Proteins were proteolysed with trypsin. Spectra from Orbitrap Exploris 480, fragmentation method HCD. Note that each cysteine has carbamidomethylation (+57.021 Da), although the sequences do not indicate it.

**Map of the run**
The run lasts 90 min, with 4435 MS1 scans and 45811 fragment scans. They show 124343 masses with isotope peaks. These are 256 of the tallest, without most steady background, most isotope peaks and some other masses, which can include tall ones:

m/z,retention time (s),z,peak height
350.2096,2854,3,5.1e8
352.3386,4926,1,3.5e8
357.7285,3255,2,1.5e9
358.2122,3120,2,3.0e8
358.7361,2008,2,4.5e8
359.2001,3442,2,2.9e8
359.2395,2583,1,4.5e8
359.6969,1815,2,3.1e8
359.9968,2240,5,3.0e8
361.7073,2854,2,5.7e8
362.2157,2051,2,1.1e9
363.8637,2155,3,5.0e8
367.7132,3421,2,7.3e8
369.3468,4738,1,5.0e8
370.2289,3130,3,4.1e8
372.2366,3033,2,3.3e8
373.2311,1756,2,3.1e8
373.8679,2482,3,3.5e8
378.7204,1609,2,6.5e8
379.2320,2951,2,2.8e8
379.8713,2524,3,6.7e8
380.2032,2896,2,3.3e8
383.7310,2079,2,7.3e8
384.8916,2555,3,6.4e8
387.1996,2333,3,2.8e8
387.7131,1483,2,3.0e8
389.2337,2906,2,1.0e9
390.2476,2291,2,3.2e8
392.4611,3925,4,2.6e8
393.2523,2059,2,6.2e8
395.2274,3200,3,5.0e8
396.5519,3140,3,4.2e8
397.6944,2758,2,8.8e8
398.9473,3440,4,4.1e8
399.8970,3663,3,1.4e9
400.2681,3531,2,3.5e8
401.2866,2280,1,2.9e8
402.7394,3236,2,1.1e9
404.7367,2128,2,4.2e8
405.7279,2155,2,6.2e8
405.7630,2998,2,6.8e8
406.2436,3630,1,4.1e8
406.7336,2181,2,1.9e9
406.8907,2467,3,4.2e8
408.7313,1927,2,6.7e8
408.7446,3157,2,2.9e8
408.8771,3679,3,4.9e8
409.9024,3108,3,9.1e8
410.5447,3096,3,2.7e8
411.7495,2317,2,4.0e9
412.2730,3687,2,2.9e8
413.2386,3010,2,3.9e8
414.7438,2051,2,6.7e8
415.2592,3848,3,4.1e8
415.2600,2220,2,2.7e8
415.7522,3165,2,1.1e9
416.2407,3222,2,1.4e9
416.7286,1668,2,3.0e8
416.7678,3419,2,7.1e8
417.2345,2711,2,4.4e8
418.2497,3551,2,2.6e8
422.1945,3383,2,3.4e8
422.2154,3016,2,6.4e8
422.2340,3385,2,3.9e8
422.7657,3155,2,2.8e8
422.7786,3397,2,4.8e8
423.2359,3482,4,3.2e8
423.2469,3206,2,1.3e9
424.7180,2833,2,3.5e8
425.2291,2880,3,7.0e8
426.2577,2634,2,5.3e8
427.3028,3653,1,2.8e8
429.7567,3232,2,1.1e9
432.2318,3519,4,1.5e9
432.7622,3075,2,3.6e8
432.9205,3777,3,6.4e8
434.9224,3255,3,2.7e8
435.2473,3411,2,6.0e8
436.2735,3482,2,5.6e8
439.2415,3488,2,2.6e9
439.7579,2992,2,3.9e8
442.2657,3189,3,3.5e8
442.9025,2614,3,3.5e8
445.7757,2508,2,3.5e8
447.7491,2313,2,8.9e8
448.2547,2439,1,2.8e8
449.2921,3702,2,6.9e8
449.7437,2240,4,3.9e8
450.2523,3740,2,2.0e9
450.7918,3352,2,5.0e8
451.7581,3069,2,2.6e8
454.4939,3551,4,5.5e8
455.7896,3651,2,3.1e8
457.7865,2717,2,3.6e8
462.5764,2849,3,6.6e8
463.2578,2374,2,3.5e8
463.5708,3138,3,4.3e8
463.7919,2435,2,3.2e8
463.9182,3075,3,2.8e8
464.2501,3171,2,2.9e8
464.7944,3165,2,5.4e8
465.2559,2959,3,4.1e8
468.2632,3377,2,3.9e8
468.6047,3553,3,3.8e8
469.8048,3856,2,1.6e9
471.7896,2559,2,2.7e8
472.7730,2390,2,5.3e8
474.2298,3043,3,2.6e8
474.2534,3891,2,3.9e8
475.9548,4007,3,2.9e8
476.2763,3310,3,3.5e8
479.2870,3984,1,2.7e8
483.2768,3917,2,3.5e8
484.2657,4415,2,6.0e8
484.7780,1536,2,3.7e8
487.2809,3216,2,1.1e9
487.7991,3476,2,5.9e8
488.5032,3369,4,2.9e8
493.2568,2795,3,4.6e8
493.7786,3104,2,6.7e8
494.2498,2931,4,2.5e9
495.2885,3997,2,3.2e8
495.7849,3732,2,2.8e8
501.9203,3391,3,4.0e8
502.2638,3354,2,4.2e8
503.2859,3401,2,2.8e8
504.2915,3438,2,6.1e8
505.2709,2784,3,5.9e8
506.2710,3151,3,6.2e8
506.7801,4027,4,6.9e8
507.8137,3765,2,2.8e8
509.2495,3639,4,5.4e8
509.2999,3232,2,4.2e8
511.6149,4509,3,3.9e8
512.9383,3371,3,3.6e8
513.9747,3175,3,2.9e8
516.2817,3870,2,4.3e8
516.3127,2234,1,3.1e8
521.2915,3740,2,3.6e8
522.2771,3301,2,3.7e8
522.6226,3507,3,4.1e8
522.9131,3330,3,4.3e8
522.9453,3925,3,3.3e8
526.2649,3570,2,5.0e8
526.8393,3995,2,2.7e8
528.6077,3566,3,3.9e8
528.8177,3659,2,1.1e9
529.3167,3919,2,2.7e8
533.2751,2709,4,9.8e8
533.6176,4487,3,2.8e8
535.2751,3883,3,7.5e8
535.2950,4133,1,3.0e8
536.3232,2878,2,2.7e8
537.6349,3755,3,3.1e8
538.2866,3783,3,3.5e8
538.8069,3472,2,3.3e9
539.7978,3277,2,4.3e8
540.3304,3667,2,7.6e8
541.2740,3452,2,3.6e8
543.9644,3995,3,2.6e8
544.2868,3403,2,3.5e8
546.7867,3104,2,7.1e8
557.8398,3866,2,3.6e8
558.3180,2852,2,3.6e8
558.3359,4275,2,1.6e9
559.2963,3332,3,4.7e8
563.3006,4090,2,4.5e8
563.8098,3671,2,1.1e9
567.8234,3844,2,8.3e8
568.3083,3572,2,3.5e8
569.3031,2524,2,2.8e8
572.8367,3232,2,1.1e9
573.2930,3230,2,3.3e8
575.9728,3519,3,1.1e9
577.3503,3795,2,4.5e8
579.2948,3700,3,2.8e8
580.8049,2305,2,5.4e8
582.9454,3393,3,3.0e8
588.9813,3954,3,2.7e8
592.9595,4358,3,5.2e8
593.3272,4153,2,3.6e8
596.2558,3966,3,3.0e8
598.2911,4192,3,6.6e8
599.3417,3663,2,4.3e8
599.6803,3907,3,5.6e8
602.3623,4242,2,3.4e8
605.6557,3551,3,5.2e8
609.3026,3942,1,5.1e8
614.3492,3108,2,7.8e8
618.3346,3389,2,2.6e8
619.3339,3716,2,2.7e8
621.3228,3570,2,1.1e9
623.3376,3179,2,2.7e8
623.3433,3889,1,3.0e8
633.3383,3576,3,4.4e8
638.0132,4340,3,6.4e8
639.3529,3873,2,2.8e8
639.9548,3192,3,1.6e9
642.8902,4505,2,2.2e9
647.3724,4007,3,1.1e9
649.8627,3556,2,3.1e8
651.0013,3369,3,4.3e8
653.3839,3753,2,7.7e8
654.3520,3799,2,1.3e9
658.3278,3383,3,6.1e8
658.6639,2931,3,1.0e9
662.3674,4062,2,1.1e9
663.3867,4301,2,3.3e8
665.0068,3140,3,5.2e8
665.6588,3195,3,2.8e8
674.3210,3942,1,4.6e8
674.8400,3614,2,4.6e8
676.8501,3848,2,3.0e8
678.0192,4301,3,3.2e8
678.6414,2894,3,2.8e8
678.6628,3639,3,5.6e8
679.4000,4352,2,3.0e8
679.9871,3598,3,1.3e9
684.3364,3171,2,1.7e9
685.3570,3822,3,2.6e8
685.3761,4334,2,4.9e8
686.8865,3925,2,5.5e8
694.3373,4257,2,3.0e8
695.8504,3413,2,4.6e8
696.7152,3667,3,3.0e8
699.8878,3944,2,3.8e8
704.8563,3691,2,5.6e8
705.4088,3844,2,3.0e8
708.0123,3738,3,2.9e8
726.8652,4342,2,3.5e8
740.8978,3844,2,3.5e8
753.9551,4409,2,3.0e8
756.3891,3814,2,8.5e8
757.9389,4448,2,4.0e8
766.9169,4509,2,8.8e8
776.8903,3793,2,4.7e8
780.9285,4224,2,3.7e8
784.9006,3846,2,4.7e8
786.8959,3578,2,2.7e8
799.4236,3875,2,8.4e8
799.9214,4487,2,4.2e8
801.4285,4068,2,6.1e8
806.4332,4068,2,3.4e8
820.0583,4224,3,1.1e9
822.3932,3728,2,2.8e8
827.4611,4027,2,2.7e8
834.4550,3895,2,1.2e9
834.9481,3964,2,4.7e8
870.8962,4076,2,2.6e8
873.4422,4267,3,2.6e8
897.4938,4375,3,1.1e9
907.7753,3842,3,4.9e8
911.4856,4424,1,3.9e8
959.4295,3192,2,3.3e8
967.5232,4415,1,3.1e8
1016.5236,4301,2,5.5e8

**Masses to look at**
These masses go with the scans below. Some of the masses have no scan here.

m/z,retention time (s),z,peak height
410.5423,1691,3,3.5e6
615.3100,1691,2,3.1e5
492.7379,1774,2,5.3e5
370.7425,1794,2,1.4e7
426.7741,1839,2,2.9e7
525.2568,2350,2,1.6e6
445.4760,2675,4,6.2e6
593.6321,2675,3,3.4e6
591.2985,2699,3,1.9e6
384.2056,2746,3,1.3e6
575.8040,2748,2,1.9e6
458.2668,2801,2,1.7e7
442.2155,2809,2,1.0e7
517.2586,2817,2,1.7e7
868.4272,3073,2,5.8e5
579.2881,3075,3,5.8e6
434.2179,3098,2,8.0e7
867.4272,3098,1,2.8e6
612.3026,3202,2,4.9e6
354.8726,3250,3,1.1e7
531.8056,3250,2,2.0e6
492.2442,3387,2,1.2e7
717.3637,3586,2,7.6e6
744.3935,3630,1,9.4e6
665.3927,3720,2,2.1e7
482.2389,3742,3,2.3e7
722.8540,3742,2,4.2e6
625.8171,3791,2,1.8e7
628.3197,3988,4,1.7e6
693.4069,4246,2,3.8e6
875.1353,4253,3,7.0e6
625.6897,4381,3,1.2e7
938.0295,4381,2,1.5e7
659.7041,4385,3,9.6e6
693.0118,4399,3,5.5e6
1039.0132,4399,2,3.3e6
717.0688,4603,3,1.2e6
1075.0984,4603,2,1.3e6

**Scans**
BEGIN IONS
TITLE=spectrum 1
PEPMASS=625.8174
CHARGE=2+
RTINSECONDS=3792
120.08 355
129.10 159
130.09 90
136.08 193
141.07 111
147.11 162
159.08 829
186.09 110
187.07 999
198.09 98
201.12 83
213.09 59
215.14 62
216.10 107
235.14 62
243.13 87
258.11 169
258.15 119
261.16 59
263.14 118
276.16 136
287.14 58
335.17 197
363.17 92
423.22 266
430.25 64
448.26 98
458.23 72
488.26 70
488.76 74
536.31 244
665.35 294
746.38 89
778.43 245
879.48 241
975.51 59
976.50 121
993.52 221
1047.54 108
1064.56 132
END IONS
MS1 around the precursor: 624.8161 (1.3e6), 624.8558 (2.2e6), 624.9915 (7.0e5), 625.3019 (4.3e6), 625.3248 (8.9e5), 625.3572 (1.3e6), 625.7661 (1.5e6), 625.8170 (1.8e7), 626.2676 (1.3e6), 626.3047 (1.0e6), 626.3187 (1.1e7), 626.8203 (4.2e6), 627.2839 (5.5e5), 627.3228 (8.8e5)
Assignment: DAANTLELFEK
Reliability: 99%
Also possible: n/a
Fragment assignments: {"120.08": "Imm-F", "129.10": "y1-H2O", "130.09": "y1-NH3", "147.11": "y1", "159.08": "a2", "186.09": "internal AN", "187.07": "b2", "198.09": "internal NT-H2O", "215.14": "internal TL", "216.10": "internal NT", "243.13": "internal LE", "258.11": "b3", "258.15": "y2-H2O", "261.16": "internal LF", "276.16": "y2", "287.14": "internal ANT", "423.22": "y3", "488.26": "y8-H2O^2", "488.76": "y8-NH3^2", "536.31": "y4", "665.35": "y5", "778.43": "y6", "879.48": "y7", "975.51": "y8-H2O", "976.50": "y8-NH3", "993.52": "y8", "1047.54": "y9-NH3", "1064.56": "y9"}

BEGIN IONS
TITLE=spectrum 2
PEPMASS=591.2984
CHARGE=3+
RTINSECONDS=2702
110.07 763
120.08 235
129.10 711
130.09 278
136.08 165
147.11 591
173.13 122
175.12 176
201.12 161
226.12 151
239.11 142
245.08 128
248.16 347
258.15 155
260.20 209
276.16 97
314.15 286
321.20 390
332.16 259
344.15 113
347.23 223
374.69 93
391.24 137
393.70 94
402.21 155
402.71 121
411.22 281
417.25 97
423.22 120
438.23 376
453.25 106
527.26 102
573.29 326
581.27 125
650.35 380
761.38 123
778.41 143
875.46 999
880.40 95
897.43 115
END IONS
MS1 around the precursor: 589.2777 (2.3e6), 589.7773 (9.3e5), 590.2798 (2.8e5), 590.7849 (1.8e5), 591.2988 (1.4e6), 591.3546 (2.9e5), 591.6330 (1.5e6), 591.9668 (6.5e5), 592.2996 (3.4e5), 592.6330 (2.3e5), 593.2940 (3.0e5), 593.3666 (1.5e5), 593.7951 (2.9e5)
Assignment: HTKPSQSMPQGGIFEK
Reliability: 90%
Also possible: n/a
Fragment assignments: {"110.07": "Imm-H", "120.08": "Imm-F", "129.10": "y1-H2O", "130.09": "y1-NH3", "147.11": "y1", "226.12": "internal PQ", "239.11": "b2", "258.15": "y2-H2O", "276.16": "y2", "374.69": "b7-H2O^2", "423.22": "y3", "438.23": "y8^2", "453.25": "internal PQGGI", "650.35": "y6", "761.38": "y7-NH3", "778.41": "y7", "875.46": "y8", "880.40": "b8-NH3", "897.43": "b8"}

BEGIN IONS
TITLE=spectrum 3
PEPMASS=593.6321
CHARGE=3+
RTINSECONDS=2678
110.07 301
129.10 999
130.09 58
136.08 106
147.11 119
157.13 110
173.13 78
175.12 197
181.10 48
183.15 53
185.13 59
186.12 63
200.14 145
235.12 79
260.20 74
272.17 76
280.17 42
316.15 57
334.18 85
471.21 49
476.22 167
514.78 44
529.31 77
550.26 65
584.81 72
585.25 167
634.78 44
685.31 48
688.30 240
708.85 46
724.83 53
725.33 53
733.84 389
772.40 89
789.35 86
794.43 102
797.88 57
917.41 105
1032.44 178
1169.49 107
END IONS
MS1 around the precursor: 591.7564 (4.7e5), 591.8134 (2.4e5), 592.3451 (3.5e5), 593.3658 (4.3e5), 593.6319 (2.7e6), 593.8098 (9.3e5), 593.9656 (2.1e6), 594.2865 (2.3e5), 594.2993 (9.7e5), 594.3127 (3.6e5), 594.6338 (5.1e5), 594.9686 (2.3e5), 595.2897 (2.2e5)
Assignment: LAKPTVHDQTPDWDR
Reliability: 99%
Also possible: n/a
Fragment assignments: {"110.07": "Imm-H", "157.13": "a2", "175.12": "y1", "185.13": "b2", "200.14": "internal AK", "476.22": "y3", "550.26": "internal PTVHD", "585.25": "y9^2", "634.78": "y10^2", "685.31": "y11^2", "688.30": "y5", "724.83": "y12-H2O^2", "725.33": "y12-NH3^2", "733.84": "y12^2", "789.35": "y6", "797.88": "y13^2", "917.41": "y7", "1032.44": "y8", "1169.49": "y9"}

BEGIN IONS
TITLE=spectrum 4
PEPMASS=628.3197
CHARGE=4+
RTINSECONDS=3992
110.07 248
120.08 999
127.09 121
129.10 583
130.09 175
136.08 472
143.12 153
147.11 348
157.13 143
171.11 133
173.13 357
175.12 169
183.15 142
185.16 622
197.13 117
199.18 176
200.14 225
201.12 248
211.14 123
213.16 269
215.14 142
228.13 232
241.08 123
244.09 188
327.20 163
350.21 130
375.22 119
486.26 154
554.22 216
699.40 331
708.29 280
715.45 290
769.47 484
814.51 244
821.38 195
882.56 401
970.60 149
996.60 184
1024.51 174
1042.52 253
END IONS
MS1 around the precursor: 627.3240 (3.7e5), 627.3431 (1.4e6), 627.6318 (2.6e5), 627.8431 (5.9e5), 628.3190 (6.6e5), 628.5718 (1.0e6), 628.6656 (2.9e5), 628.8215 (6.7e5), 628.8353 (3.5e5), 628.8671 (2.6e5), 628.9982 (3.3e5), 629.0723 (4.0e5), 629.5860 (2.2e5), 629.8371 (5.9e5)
Assignment: DHAETPGIFENAEEGVVGEIIRK
Reliability: 90%
Also possible: n/a
Fragment assignments: {"110.07": "Imm-H", "120.08": "Imm-F", "129.10": "y1-H2O", "130.09": "y1-NH3", "147.11": "y1", "200.14": "y3-NH3^2", "554.22": "b5", "708.29": "b7", "715.45": "y6", "814.51": "y7", "821.38": "b8", "970.60": "y9"}

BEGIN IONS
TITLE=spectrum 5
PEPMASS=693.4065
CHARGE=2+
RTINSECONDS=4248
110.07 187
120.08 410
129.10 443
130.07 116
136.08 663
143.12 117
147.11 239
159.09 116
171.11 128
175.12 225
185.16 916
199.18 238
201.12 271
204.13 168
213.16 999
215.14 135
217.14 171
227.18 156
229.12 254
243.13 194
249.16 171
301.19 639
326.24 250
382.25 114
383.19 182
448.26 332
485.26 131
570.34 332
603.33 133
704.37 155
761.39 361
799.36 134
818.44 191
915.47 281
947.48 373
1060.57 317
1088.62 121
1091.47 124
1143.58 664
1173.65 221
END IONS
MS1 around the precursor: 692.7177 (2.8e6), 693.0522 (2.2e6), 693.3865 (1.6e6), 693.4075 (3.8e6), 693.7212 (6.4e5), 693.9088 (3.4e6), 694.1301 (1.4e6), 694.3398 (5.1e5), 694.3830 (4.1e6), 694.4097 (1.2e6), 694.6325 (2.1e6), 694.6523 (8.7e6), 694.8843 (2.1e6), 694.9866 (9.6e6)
Assignment: IVILEEIQFPGK
Reliability: 99%
Also possible: n/a
Fragment assignments: {"120.08": "Imm-F", "129.10": "y1-H2O", "147.11": "y1", "185.16": "a2", "199.18": "internal IL-CO", "204.13": "y2", "213.16": "b2", "215.14": "internal LE-CO", "227.18": "internal IL", "243.13": "internal LE", "301.19": "y3", "326.24": "b3", "448.26": "y4", "485.26": "internal ILEE", "818.44": "y7", "947.48": "y8", "1060.57": "y9", "1173.65": "y10"}

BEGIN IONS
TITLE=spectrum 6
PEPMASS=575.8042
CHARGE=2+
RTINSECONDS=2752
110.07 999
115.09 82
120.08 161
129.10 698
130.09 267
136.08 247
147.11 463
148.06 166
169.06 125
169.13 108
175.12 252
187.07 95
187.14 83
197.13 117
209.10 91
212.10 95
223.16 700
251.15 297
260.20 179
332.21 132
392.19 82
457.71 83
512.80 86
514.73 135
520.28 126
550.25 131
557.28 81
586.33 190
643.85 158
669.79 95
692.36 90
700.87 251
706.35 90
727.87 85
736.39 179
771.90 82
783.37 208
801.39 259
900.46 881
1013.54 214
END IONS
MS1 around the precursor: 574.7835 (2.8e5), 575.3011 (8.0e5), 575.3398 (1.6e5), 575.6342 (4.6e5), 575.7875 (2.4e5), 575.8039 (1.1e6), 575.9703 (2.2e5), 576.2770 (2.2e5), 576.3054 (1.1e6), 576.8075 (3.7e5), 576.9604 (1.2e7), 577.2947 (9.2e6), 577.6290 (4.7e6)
Assignment: HIVGYVGSYR
Reliability: 90%
Also possible: n/a
Fragment assignments: {"110.07": "Imm-H", "136.08": "Imm-Y", "175.12": "y1", "223.16": "a2", "251.15": "b2", "332.21": "b3-H2O", "392.19": "y7-H2O^2", "783.37": "y7-H2O", "801.39": "y7", "900.46": "y8", "1013.54": "y9"}

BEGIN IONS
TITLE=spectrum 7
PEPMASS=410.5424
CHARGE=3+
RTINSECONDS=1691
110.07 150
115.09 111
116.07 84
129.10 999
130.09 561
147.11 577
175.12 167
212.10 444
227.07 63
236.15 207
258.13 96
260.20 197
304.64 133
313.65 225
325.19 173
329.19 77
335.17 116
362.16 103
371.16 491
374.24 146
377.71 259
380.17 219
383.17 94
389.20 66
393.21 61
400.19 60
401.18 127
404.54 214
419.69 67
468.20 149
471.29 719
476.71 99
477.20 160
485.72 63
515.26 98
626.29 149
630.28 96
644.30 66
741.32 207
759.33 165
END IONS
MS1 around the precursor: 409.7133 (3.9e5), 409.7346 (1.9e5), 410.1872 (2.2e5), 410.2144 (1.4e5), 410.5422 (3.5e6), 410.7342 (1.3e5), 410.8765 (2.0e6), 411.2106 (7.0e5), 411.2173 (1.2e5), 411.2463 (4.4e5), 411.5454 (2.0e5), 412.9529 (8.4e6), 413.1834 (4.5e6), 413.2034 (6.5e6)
Assignment: EDRKDDPNLK
Reliability: 99%
Also possible: n/a
Fragment assignments: {"129.10": "y1-H2O", "130.09": "y1-NH3", "147.11": "y1", "212.10": "internal PN", "227.07": "b2-H2O", "236.15": "y4^2", "260.20": "y2", "313.65": "b5-H2O^2", "325.19": "internal PNL", "329.19": "y8^3", "371.16": "b6-H2O^2", "374.24": "y3", "380.17": "b6^2", "383.17": "b3-H2O", "401.18": "b3", "404.54": "precursor-H2O^3", "419.69": "b7-H2O^2", "471.29": "y4", "476.71": "b8-H2O^2", "477.20": "b8-NH3^2", "485.72": "b8^2", "515.26": "internal DRKD", "626.29": "b5-H2O", "644.30": "b5", "741.32": "b6-H2O", "759.33": "b6"}

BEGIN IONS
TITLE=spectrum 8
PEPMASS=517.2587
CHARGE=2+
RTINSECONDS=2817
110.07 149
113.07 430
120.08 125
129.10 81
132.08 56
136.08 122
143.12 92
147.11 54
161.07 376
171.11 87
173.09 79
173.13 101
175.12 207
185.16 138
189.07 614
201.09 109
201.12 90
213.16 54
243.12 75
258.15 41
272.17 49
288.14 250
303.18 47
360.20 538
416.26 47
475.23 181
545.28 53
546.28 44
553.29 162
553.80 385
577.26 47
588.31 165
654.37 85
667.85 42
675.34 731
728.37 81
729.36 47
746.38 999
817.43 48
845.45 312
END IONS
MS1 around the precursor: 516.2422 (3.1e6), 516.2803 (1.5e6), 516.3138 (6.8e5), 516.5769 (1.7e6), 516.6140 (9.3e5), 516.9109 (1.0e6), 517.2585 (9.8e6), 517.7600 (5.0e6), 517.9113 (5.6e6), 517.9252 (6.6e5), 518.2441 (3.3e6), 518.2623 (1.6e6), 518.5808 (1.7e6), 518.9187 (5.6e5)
Assignment: GMVASLDGQR
Reliability: 99%
Also possible: n/a
Fragment assignments: {"143.12": "internal VA-CO", "161.07": "a2", "171.11": "internal VA", "173.13": "internal SL-CO", "175.12": "y1", "189.07": "b2", "201.12": "internal SL", "258.15": "internal VAS", "288.14": "b3", "303.18": "y2", "360.20": "y3", "475.23": "y4", "588.31": "y5", "675.34": "y6", "728.37": "y7-H2O", "729.36": "y7-NH3", "746.38": "y7", "845.45": "y8"}

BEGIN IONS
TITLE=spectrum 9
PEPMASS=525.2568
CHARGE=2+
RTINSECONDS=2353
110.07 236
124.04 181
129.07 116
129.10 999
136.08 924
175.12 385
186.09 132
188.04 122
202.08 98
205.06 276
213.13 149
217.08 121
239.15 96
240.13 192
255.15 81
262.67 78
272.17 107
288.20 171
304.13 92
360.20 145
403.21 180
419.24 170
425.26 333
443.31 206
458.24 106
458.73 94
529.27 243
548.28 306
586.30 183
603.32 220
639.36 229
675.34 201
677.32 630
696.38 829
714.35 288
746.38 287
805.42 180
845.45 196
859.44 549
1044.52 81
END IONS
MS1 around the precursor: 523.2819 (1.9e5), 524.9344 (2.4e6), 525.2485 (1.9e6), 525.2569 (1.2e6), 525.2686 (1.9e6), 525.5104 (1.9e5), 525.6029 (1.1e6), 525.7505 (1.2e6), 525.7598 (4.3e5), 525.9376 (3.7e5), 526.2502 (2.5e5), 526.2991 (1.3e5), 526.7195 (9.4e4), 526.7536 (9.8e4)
Compared with scan 8, the neutral mass is about 16.00 Da heavier. Shared peaks include that scan's y1, y3, y6, y7 and y8. Moved by the same mass: scan 8's b2 to 205.06, b3 to 304.13.
Assignment: GM(+15.99)VASLDGQR
Reliability: 99%
Also possible: n/a
Fragment assignments: {"175.12": "y1", "205.06": "b2", "240.13": "b3-CH4SO", "304.13": "b3", "360.20": "y3", "675.34": "y6", "746.38": "y7", "845.45": "y8"}
Probable co-eluting peptide: KQSGGAGQYGDVHIR, charge 3, m/z 524.93; its peaks: y2 288.20, y3 425.26, b5 458.24, b6 529.27, b7 586.30, y5 639.36, y6 696.38, b8 714.35, y7 859.44, y9 1044.52

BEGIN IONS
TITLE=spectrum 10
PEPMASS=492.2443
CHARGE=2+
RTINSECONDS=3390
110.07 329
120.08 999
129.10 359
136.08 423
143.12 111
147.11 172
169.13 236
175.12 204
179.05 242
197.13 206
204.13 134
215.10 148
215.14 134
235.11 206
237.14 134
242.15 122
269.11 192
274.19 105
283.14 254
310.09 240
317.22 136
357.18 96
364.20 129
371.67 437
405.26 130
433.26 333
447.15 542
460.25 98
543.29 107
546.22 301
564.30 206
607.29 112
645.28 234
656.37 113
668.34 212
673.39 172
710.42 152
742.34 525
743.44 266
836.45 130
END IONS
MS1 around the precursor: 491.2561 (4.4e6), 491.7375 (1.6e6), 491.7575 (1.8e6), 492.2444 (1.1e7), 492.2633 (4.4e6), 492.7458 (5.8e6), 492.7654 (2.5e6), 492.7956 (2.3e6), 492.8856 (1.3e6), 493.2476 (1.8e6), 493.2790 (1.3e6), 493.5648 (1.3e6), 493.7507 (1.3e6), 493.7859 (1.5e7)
Assignment: AGIPVVHMC
Reliability: 99%
Also possible: n/a
Fragment assignments: {"110.07": "Imm-H", "179.05": "y1", "242.15": "b3", "310.09": "y2", "371.67": "y6^2", "433.26": "internal PVVH", "447.15": "y3", "546.22": "y4", "564.30": "internal PVVHM", "645.28": "y5", "742.34": "y6"}

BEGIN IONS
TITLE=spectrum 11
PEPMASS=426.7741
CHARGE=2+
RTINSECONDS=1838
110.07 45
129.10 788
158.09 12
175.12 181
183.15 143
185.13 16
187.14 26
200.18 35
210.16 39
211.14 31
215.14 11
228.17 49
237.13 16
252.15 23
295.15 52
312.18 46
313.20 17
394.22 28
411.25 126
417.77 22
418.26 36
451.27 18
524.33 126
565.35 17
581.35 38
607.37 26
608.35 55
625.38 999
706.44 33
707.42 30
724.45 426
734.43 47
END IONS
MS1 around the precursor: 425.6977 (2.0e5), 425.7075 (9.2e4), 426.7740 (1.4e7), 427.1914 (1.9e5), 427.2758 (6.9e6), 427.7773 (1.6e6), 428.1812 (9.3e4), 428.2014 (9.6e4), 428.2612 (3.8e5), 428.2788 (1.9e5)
Assignment: KVTIVHR
Reliability: 99%
Also possible: n/a
Fragment assignments: {"110.07": "Imm-H", "158.09": "y1-NH3", "175.12": "y1", "187.14": "internal TI-CO", "200.18": "a2", "210.16": "b2-H2O", "211.14": "b2-NH3", "215.14": "internal TI", "228.17": "b2", "237.13": "internal VH", "295.15": "y2-NH3", "312.18": "y2", "313.20": "y5^2", "394.22": "y3-NH3", "411.25": "y3", "417.77": "precursor-H2O^2", "418.26": "precursor-NH3^2", "451.27": "internal TIVH", "524.33": "y4", "607.37": "y5-H2O", "608.35": "y5-NH3", "625.38": "y5", "706.44": "y6-H2O", "707.42": "y6-NH3", "724.45": "y6"}

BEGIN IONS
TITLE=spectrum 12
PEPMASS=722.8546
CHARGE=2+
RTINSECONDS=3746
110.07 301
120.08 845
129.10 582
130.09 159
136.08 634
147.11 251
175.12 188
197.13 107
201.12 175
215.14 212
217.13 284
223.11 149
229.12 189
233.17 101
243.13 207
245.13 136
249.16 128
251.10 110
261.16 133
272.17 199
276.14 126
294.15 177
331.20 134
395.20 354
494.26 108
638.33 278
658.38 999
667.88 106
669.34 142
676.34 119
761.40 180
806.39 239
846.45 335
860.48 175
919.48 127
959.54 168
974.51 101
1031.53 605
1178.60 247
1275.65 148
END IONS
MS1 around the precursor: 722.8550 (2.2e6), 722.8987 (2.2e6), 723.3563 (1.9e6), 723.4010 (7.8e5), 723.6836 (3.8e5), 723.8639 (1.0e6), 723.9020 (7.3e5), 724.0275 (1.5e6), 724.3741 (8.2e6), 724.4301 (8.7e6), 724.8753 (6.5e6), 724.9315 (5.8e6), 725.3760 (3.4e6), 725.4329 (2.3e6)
Assignment: YSFQIHFNFNK
Reliability: 99%
Also possible: n/a
Fragment assignments: {"110.07": "Imm-H", "120.08": "Imm-F", "129.10": "y1-H2O", "130.09": "y1-NH3", "136.08": "Imm-Y", "147.11": "y1", "223.11": "a2", "251.10": "b2", "261.16": "y2", "669.34": "y5", "806.39": "y6", "919.48": "y7"}

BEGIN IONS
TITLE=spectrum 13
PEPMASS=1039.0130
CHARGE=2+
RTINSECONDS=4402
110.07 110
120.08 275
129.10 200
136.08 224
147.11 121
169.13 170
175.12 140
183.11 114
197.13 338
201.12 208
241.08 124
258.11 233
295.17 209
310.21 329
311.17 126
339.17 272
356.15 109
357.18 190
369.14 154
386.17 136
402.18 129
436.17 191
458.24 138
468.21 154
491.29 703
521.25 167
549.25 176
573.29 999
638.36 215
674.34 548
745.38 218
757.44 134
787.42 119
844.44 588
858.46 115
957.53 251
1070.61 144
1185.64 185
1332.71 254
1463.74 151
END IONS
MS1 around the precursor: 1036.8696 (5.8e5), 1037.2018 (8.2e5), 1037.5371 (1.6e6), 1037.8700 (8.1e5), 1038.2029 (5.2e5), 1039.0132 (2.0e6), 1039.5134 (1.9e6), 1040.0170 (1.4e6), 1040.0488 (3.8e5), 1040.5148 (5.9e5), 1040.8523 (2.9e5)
Assignment: EVQEQMFDLLGLTPEEAK
Reliability: 98%
Also possible: n/a
Fragment assignments: {"120.08": "Imm-F", "129.10": "y1-H2O", "147.11": "y1", "201.12": "a2", "258.11": "internal QE", "339.17": "b3-H2O", "356.15": "internal PEE", "357.18": "b3", "386.17": "internal QEQ", "468.21": "b4-H2O", "573.29": "y5", "674.34": "y6", "787.42": "y7", "844.44": "y8", "957.53": "y9", "1070.61": "y10", "1185.64": "y11", "1332.71": "y12", "1463.74": "y13"}

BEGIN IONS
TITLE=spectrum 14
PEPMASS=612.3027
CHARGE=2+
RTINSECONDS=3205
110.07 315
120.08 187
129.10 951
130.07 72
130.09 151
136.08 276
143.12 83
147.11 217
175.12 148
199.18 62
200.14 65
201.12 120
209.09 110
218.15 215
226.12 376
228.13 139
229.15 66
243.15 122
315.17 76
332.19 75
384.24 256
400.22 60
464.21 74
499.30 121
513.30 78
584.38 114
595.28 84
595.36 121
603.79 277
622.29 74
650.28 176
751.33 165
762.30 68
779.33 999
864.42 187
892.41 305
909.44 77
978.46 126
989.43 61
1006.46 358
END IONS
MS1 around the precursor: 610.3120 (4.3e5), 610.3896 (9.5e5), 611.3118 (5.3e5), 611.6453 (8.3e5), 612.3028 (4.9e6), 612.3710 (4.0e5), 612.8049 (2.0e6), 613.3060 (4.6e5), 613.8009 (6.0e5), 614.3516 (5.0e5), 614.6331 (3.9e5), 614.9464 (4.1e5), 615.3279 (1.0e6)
Assignment: RCFWEINKA
Reliability: 95%
Also possible: n/a
Fragment assignments: {"120.08": "Imm-F", "200.14": "y2-H2O", "201.12": "y2-NH3", "218.15": "y2", "315.17": "y3-NH3", "332.19": "y3", "464.21": "b3", "603.79": "precursor-NH3^2", "622.29": "a4", "650.28": "b4", "751.33": "a5", "762.30": "b5-NH3", "779.33": "b5", "864.42": "a6", "892.41": "b6", "978.46": "a7", "989.43": "b7-NH3", "1006.46": "b7"}

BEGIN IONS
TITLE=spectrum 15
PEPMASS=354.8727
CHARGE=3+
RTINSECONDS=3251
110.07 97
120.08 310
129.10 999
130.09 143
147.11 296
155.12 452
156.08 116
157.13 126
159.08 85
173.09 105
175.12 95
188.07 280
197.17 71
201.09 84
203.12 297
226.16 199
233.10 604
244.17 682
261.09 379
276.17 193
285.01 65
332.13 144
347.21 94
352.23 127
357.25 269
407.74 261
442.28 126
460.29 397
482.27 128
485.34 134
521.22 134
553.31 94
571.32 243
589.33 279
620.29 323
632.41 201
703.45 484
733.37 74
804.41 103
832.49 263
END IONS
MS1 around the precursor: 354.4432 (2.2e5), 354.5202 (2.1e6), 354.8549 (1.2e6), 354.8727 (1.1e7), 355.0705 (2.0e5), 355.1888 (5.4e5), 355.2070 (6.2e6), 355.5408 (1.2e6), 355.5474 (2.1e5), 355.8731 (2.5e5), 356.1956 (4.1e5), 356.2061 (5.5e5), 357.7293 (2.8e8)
Assignment: VMEAFKLPK
Reliability: 99%
Also possible: n/a
Fragment assignments: {"120.08": "Imm-F", "129.10": "y1-H2O", "130.09": "y1-NH3", "147.11": "y1", "203.12": "a2", "226.16": "y2-H2O", "244.17": "y2", "332.13": "internal MEA", "347.21": "internal AFK", "352.23": "y6^2", "357.25": "y3", "407.74": "y7-H2O^2", "460.29": "internal AFKL", "482.27": "y8^2", "485.34": "y4", "632.41": "y5", "703.45": "y6", "832.49": "y7"}

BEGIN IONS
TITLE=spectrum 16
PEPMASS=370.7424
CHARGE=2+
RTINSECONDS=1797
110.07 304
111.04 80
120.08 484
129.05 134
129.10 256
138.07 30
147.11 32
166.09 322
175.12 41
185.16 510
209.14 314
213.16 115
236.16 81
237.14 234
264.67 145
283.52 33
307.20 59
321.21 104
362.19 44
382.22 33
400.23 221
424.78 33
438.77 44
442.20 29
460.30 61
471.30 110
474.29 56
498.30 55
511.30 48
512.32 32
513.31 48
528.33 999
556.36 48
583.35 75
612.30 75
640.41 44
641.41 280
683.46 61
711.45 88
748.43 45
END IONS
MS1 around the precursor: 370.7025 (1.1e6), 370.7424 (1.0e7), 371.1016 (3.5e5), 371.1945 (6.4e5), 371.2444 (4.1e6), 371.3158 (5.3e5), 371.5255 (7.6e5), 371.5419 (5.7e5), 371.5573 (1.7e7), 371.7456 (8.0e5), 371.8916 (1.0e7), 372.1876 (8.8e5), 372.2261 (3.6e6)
Assignment: VLGPARK
Reliability: 70%
Also possible: n/a
Fragment assignments: {"129.10": "y1-H2O", "147.11": "y1", "185.16": "a2", "213.16": "b2", "236.16": "y4^2", "264.67": "y5^2", "321.21": "y6^2", "382.22": "internal GPAR", "471.30": "y4", "511.30": "y5-NH3", "528.33": "y5", "641.41": "y6"}

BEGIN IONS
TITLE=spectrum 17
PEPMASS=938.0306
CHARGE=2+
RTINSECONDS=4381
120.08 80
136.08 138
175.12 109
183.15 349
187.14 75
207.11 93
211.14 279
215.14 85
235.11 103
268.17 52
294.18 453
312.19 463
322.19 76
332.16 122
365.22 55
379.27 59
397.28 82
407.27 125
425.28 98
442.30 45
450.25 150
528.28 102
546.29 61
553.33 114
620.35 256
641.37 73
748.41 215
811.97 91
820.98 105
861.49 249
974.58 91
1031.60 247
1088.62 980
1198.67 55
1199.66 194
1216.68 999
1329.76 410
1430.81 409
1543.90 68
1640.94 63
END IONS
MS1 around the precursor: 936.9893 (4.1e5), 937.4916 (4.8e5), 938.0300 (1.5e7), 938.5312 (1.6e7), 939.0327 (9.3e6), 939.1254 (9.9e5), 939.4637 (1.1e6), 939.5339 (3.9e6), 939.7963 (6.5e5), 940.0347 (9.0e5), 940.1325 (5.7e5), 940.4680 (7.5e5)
Assignment: YAPLTIQGGLLQGIQFR
Reliability: 99%
Also possible: n/a
Fragment assignments: {"120.08": "Imm-F", "136.08": "Imm-Y", "175.12": "y1", "183.15": "internal PL-CO", "187.14": "internal LT-CO", "207.11": "a2", "211.14": "internal PL", "215.14": "internal LT", "235.11": "b2", "294.18": "internal PLT-H2O", "312.19": "internal PLT", "322.19": "y2", "332.16": "b3", "425.28": "internal PLTI", "450.25": "y3", "528.28": "b5-H2O", "546.29": "b5", "553.33": "internal PLTIQ", "620.35": "y5", "641.37": "b6-H2O", "748.41": "y6", "811.97": "y15-H2O^2", "820.98": "y15^2", "861.49": "y7", "974.58": "y8", "1031.60": "y9", "1088.62": "y10", "1199.66": "y11-NH3", "1216.68": "y11", "1329.76": "y12", "1430.81": "y13", "1543.90": "y14", "1640.94": "y15"}

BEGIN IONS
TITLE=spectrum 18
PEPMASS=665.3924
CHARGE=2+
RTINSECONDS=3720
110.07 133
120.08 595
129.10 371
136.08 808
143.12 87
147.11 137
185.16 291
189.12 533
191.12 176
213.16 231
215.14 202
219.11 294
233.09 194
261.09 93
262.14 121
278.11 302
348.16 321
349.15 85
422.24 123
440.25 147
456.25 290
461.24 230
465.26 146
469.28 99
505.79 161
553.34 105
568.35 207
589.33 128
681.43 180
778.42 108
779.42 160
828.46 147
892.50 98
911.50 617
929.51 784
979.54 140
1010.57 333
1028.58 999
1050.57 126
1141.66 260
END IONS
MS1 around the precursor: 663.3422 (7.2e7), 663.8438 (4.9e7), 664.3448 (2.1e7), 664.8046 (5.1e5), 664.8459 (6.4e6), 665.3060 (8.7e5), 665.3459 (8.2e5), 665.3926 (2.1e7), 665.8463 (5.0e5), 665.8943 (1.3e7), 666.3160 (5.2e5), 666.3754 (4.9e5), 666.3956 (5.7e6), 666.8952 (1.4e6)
Assignment: FAELKPAATVIVA
Reliability: 99%
Also possible: n/a
Fragment assignments: {"120.08": "Imm-F", "185.16": "internal VI-CO", "189.12": "y2", "191.12": "a2", "213.16": "internal VI", "219.11": "b2", "348.16": "b3", "440.25": "internal PAATV", "456.25": "b9-H2O^2", "461.24": "b4", "465.26": "b9^2", "505.79": "b10-H2O^2", "553.34": "internal PAATVI", "589.33": "b5", "828.46": "b8", "911.50": "b9-H2O", "929.51": "b9", "1010.57": "b10-H2O", "1028.58": "b10", "1141.66": "b11"}

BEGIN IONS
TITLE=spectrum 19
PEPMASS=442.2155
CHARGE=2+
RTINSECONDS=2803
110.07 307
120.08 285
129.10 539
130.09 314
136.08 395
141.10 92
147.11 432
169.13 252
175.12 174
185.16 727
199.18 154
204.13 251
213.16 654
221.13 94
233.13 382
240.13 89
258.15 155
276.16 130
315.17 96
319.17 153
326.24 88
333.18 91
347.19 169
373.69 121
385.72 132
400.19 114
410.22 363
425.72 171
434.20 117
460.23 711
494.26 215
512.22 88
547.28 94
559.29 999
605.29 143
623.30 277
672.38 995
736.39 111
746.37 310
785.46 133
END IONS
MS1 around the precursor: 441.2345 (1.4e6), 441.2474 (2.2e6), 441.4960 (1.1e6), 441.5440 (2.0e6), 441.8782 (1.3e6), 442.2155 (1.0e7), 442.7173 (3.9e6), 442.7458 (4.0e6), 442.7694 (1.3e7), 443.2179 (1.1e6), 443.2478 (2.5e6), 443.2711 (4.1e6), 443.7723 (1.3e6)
Assignment: M(+15.99)LEFAEK
Reliability: 99%
Also possible: n/a
Fragment assignments: {"120.08": "Imm-F", "129.10": "y1-H2O", "130.09": "y1-NH3", "147.11": "y1", "233.13": "a2", "258.15": "y2-H2O", "276.16": "y2", "347.19": "y3", "410.22": "precursor-CH4SO^2", "494.26": "y4", "605.29": "y5-H2O", "623.30": "y5", "736.39": "y6"}
Probable co-eluting peptide: VLIVGNGGR, charge 2, m/z 442.77; its peaks: y1 175.12, b2 213.16, b3 326.24, y5 460.23, y6 559.29, y7 672.38, y8 785.46

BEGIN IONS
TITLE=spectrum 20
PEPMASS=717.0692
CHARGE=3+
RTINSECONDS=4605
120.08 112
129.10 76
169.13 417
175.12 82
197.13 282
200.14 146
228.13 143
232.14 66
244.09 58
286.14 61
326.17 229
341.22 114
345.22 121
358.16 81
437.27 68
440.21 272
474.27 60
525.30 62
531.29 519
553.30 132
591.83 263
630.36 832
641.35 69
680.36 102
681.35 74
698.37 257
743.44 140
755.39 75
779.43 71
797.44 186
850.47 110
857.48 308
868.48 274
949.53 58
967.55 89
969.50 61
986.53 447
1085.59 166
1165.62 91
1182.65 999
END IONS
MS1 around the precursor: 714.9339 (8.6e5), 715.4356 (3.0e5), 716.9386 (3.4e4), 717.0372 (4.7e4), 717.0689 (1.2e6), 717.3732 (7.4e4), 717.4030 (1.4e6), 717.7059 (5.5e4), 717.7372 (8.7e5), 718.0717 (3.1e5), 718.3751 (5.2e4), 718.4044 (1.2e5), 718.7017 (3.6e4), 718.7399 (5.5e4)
Assignment: QVILEDVAVPVENIVGELGR
Reliability: 99%
Also possible: n/a
Fragment assignments: {"169.13": "internal VP-CO", "175.12": "y1", "197.13": "internal VP", "200.14": "a2", "228.13": "b2", "232.14": "y2", "244.09": "internal EN", "286.14": "internal DVA", "326.17": "internal PVE", "341.22": "b3", "345.22": "y3", "358.16": "internal LED", "437.27": "b4-NH3", "440.21": "internal PVEN", "474.27": "y4", "531.29": "y5", "553.30": "internal PVENI", "591.83": "y11^2", "630.36": "y6", "680.36": "b6-H2O", "681.35": "b6-NH3", "698.37": "b6", "743.44": "y7", "779.43": "b7-H2O", "797.44": "b7", "850.47": "b8-H2O", "857.48": "y8", "868.48": "b8", "949.53": "b9-H2O", "967.55": "b9", "969.50": "y9-NH3", "986.53": "y9", "1085.59": "y10", "1165.62": "y11-NH3", "1182.65": "y11"}

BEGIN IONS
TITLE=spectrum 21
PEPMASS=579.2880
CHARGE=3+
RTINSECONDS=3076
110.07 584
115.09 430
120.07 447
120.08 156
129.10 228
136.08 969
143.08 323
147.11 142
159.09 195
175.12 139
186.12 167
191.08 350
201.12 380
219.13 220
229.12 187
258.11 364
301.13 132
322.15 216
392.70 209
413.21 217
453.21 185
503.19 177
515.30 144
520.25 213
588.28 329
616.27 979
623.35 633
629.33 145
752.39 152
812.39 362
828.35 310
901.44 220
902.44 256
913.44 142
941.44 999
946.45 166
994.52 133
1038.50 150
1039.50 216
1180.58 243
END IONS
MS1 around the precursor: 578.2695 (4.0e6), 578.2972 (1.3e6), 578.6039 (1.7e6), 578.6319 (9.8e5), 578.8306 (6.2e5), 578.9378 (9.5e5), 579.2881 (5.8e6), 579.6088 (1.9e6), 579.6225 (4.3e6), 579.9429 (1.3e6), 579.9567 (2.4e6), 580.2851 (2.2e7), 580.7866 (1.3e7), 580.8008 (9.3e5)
Assignment: AADLGQGEELEPLHEK
Reliability: 99%
Also possible: n/a
Fragment assignments: {"110.07": "Imm-H", "115.09": "a2", "129.10": "y1-H2O", "143.08": "b2", "147.11": "y1", "258.11": "b3", "413.21": "y3", "623.35": "y5", "752.39": "y6", "994.52": "y8", "1180.58": "y10"}

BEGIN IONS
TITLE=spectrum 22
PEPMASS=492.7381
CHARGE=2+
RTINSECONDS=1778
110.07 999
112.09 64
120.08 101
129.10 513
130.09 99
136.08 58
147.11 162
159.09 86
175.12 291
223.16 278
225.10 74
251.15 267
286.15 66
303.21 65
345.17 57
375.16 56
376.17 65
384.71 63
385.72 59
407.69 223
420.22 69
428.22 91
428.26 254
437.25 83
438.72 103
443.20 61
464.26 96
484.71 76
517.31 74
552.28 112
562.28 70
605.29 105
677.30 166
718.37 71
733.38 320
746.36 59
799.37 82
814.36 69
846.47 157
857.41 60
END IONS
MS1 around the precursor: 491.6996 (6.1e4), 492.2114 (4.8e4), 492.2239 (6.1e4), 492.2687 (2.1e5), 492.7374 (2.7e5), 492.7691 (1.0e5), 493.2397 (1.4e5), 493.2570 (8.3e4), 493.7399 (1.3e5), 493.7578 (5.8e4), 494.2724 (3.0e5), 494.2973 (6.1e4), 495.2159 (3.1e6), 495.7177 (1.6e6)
Assignment: unassigned

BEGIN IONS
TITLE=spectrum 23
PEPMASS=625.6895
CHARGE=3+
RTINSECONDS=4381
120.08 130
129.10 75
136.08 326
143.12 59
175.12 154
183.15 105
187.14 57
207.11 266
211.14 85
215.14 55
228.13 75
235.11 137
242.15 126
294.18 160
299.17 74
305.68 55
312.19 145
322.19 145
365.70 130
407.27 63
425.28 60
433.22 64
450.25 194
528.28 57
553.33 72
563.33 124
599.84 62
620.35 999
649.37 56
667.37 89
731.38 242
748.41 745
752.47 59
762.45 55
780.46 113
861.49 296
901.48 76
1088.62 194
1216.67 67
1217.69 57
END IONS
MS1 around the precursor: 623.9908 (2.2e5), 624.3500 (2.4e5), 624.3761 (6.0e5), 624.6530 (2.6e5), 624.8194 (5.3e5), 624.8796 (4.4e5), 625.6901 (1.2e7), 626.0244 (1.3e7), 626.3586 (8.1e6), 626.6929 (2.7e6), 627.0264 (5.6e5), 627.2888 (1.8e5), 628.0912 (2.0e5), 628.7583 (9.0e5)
Same neutral mass as scan 17, at another charge and at about the same time. The peaks in common include that scan's y1, y2, y3, y5, y6, y7, y10 and y11.
Assignment: YAPLTIQGGLLQGIQFR
Reliability: 99%
Also possible: n/a
Fragment assignments: {"120.08": "Imm-F", "136.08": "Imm-Y", "175.12": "y1", "183.15": "internal PL-CO", "187.14": "internal LT-CO", "207.11": "a2", "211.14": "internal PL", "215.14": "internal LT", "228.13": "internal GGL", "235.11": "b2", "242.15": "internal IQ", "294.18": "internal PLT-H2O", "299.17": "internal IQG", "312.19": "internal PLT", "322.19": "y2", "425.28": "internal PLTI", "433.22": "y3-NH3", "450.25": "y3", "528.28": "b5-H2O", "553.33": "internal PLTIQ", "563.33": "y4", "620.35": "y5", "731.38": "y6-NH3", "748.41": "y6", "861.49": "y7", "901.48": "b9", "1088.62": "y10", "1216.67": "y11"}

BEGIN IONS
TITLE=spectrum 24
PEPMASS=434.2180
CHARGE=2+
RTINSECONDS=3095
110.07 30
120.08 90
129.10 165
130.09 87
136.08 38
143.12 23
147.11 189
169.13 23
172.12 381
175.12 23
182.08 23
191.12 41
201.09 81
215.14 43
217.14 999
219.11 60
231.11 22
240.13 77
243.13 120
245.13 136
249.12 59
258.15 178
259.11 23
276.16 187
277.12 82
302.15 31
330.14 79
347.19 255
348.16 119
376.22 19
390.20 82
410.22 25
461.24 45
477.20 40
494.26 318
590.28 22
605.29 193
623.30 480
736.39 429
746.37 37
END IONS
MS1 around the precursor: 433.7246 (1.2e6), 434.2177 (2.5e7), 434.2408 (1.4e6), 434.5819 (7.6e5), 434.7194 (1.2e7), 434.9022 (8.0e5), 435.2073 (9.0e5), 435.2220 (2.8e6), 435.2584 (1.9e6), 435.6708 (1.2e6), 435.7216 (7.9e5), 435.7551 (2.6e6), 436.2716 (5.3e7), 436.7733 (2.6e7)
Compared with scan 19, this peptide measures about 16.00 Da lighter. Shared peaks include scan 19's y1, y2, y3, y4, y5 and y6.
Assignment: MLEFAEK
Reliability: 99%
Also possible: n/a
Fragment assignments: {"120.08": "Imm-F", "129.10": "y1-H2O", "130.09": "y1-NH3", "147.11": "y1", "191.12": "internal FA-CO", "201.09": "internal AE", "215.14": "internal LE-CO", "217.14": "a2", "219.11": "internal FA", "243.13": "internal LE", "245.13": "b2", "249.12": "internal EF-CO", "258.15": "y2-H2O", "259.11": "internal EF-H2O", "276.16": "y2", "277.12": "internal EF", "330.14": "internal EFA-H2O", "347.19": "y3", "348.16": "internal EFA", "390.20": "internal LEF", "461.24": "internal LEFA", "477.20": "internal EFAE", "494.26": "y4", "605.29": "y5-H2O", "623.30": "y5", "736.39": "y6"}

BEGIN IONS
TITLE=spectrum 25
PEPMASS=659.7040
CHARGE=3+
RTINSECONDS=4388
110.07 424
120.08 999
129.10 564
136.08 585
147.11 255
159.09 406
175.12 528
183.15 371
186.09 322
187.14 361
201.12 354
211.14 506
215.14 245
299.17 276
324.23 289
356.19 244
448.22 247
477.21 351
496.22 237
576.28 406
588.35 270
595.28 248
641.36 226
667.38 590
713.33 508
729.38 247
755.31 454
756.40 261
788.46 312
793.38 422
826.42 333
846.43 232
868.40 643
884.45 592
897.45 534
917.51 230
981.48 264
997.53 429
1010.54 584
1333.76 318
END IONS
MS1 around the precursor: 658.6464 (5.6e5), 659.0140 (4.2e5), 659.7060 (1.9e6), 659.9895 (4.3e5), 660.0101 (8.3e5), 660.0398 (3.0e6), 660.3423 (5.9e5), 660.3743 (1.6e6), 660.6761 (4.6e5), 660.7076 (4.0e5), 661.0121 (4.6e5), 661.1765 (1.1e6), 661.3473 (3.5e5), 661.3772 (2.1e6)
Assignment: QGIMTLPLILALHQSGER
Reliability: 99%
Also possible: n/a
Fragment assignments: {"110.07": "Imm-H", "175.12": "y1", "186.09": "b2", "299.17": "b3", "324.23": "internal LPL", "448.22": "y4", "576.28": "y5", "667.38": "y12^2", "713.33": "y6", "826.42": "y7", "897.45": "y8", "1010.54": "y9", "1333.76": "y12"}
Probable co-eluting peptide: REELLDQLILCFGSER, charge 3, m/z 660.01; its peaks: y5 595.28, b5 641.36, y6 755.31, y7 868.40, b7 884.45, y8 981.48, b8 997.53

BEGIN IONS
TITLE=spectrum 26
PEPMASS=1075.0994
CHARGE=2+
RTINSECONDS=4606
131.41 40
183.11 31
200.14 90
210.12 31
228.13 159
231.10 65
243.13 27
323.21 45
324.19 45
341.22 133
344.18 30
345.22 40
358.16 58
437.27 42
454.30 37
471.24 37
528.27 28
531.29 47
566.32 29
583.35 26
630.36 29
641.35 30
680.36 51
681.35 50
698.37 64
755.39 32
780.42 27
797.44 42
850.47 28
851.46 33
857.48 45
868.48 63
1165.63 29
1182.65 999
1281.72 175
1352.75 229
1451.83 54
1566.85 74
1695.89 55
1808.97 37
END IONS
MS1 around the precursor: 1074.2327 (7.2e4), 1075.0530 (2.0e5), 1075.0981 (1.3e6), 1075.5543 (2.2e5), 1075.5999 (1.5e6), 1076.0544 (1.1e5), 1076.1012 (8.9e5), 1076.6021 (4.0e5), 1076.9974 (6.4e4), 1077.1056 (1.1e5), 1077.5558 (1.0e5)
The same neutral mass as scan 20, at another charge and at about the same time. Recurring here: scan 20's b6, b7, b8, y3, y5, y6, y8 and y11.
Assignment: QVILEDVAVPVENIVGELGR
Reliability: 99%
Also possible: n/a
Fragment assignments: {"200.14": "a2", "210.12": "b2-H2O", "228.13": "b2", "243.13": "internal LE", "323.21": "b3-H2O", "324.19": "b3-NH3", "341.22": "b3", "345.22": "y3", "358.16": "internal LED", "437.27": "b4-NH3", "454.30": "b4", "471.24": "internal ILED", "531.29": "y5", "566.32": "b5-NH3", "583.35": "b5", "630.36": "y6", "680.36": "b6-H2O", "681.35": "b6-NH3", "698.37": "b6", "780.42": "b7-NH3", "797.44": "b7", "850.47": "b8-H2O", "851.46": "b8-NH3", "857.48": "y8", "868.48": "b8", "1165.63": "y11-NH3", "1182.65": "y11", "1281.72": "y12", "1352.75": "y13", "1451.83": "y14", "1566.85": "y15", "1695.89": "y16", "1808.97": "y17"}

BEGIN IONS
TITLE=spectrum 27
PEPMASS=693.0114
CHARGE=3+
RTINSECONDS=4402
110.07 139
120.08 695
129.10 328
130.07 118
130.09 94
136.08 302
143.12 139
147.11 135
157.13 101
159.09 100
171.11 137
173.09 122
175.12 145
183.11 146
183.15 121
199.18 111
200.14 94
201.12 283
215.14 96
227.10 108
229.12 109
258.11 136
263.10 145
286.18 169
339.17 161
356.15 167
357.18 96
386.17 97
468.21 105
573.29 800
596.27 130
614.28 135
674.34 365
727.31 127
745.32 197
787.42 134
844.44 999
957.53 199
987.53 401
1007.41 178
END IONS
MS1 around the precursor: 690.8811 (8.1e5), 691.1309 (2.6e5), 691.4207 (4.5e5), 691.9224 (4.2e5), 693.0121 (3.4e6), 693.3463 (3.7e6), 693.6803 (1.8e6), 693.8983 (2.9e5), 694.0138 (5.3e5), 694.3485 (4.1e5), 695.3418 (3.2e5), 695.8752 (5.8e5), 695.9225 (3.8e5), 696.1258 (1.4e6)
The same neutral mass as scan 13, in a different charge state and at about the same time. Recurring here: scan 13's b3, y1, y5, y6, y7, y8 and y9.
Assignment: EVQEQMFDLLGLTPEEAK
Reliability: 99%
Also possible: n/a
Fragment assignments: {"120.08": "Imm-F", "129.10": "y1-H2O", "130.09": "y1-NH3", "143.12": "internal LG-CO", "147.11": "y1", "171.11": "internal LG", "200.14": "y2-H2O", "201.12": "a2", "215.14": "internal LT", "227.10": "internal PE", "229.12": "b2", "258.11": "internal QE", "263.10": "internal FD", "339.17": "b3-H2O", "356.15": "internal PEE", "357.18": "b3", "386.17": "internal QEQ", "468.21": "b4-H2O", "573.29": "y5", "596.27": "b5-H2O", "614.28": "b5", "674.34": "y6", "727.31": "b6-H2O", "745.32": "b6", "787.42": "y7", "844.44": "y8", "957.53": "y9", "1007.41": "b8"}

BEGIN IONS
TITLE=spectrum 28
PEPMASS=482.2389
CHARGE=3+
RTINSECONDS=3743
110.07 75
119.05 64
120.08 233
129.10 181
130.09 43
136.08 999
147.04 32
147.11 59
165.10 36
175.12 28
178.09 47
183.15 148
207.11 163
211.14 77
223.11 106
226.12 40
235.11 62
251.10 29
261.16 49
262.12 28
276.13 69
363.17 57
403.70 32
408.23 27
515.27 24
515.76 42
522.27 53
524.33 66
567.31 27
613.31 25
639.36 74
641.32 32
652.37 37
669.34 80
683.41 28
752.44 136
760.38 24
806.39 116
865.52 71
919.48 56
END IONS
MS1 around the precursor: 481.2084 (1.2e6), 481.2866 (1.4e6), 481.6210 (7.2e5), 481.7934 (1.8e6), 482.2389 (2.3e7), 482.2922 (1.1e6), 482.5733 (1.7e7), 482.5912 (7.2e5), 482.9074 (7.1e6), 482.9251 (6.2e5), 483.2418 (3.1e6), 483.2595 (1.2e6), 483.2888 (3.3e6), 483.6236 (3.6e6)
The same neutral mass as scan 12, at another charge and at about the same time. Shared peaks include that scan's b2, y1, y2, y5, y6 and y7.
Assignment: YSFQIHFNFNK
Reliability: 99%
Also possible: n/a
Fragment assignments: {"110.07": "Imm-H", "120.08": "Imm-F", "129.10": "y1-H2O", "130.09": "y1-NH3", "136.08": "Imm-Y", "147.11": "y1", "207.11": "internal SF-CO", "223.11": "a2", "235.11": "internal SF", "251.10": "b2", "261.16": "y2", "262.12": "internal FN", "276.13": "internal FQ", "363.17": "internal SFQ", "403.70": "y6^2", "408.23": "y3", "515.76": "y8-NH3^2", "522.27": "y4", "641.32": "y10^2", "669.34": "y5", "806.39": "y6", "919.48": "y7"}

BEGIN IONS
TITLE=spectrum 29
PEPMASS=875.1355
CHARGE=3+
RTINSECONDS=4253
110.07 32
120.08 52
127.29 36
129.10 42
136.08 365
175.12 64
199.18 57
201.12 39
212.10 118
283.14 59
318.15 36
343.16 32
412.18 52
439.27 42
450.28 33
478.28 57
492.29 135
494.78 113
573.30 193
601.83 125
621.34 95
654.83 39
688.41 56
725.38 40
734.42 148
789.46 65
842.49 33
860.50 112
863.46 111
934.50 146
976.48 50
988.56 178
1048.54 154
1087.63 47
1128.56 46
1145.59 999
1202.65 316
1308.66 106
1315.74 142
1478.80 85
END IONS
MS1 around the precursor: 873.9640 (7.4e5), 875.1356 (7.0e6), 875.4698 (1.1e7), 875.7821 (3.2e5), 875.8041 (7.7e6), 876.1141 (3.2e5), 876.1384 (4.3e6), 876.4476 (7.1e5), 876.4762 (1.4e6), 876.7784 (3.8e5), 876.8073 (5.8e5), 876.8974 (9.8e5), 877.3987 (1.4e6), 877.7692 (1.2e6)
Assignment: LINHPLTAQVDLYPNAELEGFLR
Reliability: 99%
Also possible: n/a
Fragment assignments: {"110.07": "Imm-H", "120.08": "Imm-F", "136.08": "Imm-Y", "175.12": "y1", "199.18": "a2", "212.10": "internal PN", "283.14": "internal PNA", "343.16": "internal QVD", "412.18": "internal PNAE", "450.28": "a4", "478.28": "b4", "492.29": "y4", "494.78": "b9^2", "573.30": "y10^2", "601.83": "b11^2", "621.34": "y5", "654.83": "y11^2", "688.41": "b6", "734.42": "y6", "789.46": "b7", "842.49": "b8-H2O", "860.50": "b8", "863.46": "y7", "934.50": "y8", "988.56": "b9", "1048.54": "y9", "1087.63": "b10", "1128.56": "y10-NH3", "1145.59": "y10", "1202.65": "b11", "1308.66": "y11", "1315.74": "b12", "1478.80": "b13"}

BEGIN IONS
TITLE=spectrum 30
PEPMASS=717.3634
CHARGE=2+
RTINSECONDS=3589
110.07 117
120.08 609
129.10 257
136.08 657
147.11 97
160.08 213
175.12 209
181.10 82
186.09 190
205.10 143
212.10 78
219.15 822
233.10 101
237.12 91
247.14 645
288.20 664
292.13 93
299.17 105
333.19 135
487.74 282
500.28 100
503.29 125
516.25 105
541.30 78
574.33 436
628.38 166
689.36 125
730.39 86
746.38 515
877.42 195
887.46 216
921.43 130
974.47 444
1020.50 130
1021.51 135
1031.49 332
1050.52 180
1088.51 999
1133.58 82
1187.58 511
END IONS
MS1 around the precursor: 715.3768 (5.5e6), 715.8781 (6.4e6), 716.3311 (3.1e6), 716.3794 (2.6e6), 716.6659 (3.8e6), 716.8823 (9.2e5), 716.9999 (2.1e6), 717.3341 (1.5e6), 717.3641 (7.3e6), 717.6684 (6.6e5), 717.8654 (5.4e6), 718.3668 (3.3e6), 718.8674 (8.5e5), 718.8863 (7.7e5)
Assignment: FVVGGPMGDAGLTGR
Reliability: 99%
Also possible: n/a
Fragment assignments: {"120.08": "Imm-F", "175.12": "y1", "212.10": "internal GGP", "219.15": "a2", "247.14": "b2", "333.19": "y3", "487.74": "y10^2", "503.29": "y5", "516.25": "y11^2", "574.33": "y6", "689.36": "y7", "746.38": "y8", "877.42": "y9", "974.47": "y10", "1031.49": "y11", "1088.51": "y12", "1187.58": "y13"}

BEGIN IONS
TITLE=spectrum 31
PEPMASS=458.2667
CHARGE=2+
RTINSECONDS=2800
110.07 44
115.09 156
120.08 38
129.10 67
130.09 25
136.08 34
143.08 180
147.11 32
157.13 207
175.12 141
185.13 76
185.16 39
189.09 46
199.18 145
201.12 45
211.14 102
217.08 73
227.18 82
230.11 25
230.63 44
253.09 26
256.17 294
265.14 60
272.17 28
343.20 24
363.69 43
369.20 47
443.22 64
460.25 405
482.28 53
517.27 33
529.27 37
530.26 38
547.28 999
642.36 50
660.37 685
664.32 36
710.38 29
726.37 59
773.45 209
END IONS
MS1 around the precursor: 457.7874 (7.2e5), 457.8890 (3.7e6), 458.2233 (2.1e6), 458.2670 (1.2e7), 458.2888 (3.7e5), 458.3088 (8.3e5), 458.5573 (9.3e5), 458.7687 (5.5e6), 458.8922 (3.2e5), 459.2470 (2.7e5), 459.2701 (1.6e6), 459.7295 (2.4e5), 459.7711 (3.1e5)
Assignment: AALLSPTSR
Reliability: 99%
Also possible: n/a
Fragment assignments: {"115.09": "a2", "143.08": "b2", "157.13": "internal AL-CO", "175.12": "y1", "185.13": "internal AL", "189.09": "internal TS", "199.18": "internal LL-CO", "201.12": "internal LS", "227.18": "internal LL", "230.63": "y4^2", "256.17": "b3", "265.14": "y5-H2O^2", "443.22": "y4-NH3", "460.25": "y4", "529.27": "y5-H2O", "530.26": "y5-NH3", "547.28": "y5", "642.36": "y6-H2O", "660.37": "y6", "773.45": "y7"}

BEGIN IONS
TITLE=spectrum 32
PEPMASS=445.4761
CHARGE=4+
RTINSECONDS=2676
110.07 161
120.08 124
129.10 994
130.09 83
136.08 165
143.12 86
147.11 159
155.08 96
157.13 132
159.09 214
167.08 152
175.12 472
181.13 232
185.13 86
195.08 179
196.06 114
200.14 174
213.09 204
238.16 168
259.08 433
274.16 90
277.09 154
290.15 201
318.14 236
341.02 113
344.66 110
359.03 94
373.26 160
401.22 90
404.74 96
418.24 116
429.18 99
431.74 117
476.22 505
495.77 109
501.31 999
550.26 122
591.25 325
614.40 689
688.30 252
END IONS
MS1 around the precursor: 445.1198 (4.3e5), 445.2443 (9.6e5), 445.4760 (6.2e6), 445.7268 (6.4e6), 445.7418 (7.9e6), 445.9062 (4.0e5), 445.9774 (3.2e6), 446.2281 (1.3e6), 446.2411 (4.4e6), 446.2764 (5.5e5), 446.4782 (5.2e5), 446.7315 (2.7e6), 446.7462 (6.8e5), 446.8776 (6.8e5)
Same neutral mass as scan 3, at another charge and at about the same time. Recurring here: that scan's b2, y1, y3 and y5.
Assignment: LAKPTVHDQTPDWDR
Reliability: 99%
Also possible: n/a
Fragment assignments: {"110.07": "Imm-H", "157.13": "a2", "159.09": "Imm-W", "175.12": "y1", "185.13": "b2", "290.15": "y2", "344.66": "y5^2", "431.74": "b8^2", "476.22": "y3", "495.77": "b9^2", "550.26": "internal PTVHD", "591.25": "y4", "688.30": "y5"}

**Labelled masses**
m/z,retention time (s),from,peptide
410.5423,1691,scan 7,EDRKDDPNLK
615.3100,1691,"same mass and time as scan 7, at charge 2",EDRKDDPNLK
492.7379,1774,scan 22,not assigned
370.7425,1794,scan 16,VLGPARK (uncertain)
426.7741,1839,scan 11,KVTIVHR
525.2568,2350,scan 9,GM(+15.99)VASLDGQR
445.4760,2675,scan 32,LAKPTVHDQTPDWDR
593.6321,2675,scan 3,LAKPTVHDQTPDWDR
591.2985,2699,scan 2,HTKPSQSMPQGGIFEK
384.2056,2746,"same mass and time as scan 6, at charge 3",HIVGYVGSYR
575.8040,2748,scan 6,HIVGYVGSYR
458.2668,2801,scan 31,AALLSPTSR
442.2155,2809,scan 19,M(+15.99)LEFAEK
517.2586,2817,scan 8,GMVASLDGQR
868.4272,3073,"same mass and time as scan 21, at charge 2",AADLGQGEELEPLHEK
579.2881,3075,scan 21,AADLGQGEELEPLHEK
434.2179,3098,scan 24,MLEFAEK
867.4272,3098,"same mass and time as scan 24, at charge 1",MLEFAEK
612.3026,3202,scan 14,RCFWEINKA
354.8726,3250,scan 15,VMEAFKLPK
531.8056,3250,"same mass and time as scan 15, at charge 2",VMEAFKLPK
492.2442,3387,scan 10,AGIPVVHMC
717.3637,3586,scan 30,FVVGGPMGDAGLTGR
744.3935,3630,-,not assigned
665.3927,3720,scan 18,FAELKPAATVIVA
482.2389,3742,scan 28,YSFQIHFNFNK
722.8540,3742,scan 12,YSFQIHFNFNK
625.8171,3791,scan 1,DAANTLELFEK
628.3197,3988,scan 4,DHAETPGIFENAEEGVVGEIIRK
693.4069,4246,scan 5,IVILEEIQFPGK
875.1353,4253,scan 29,LINHPLTAQVDLYPNAELEGFLR
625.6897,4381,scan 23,YAPLTIQGGLLQGIQFR
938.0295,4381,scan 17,YAPLTIQGGLLQGIQFR
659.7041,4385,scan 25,QGIMTLPLILALHQSGER
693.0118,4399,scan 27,EVQEQMFDLLGLTPEEAK
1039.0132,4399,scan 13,EVQEQMFDLLGLTPEEAK
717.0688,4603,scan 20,QVILEDVAVPVENIVGELGR
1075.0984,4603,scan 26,QVILEDVAVPVENIVGELGR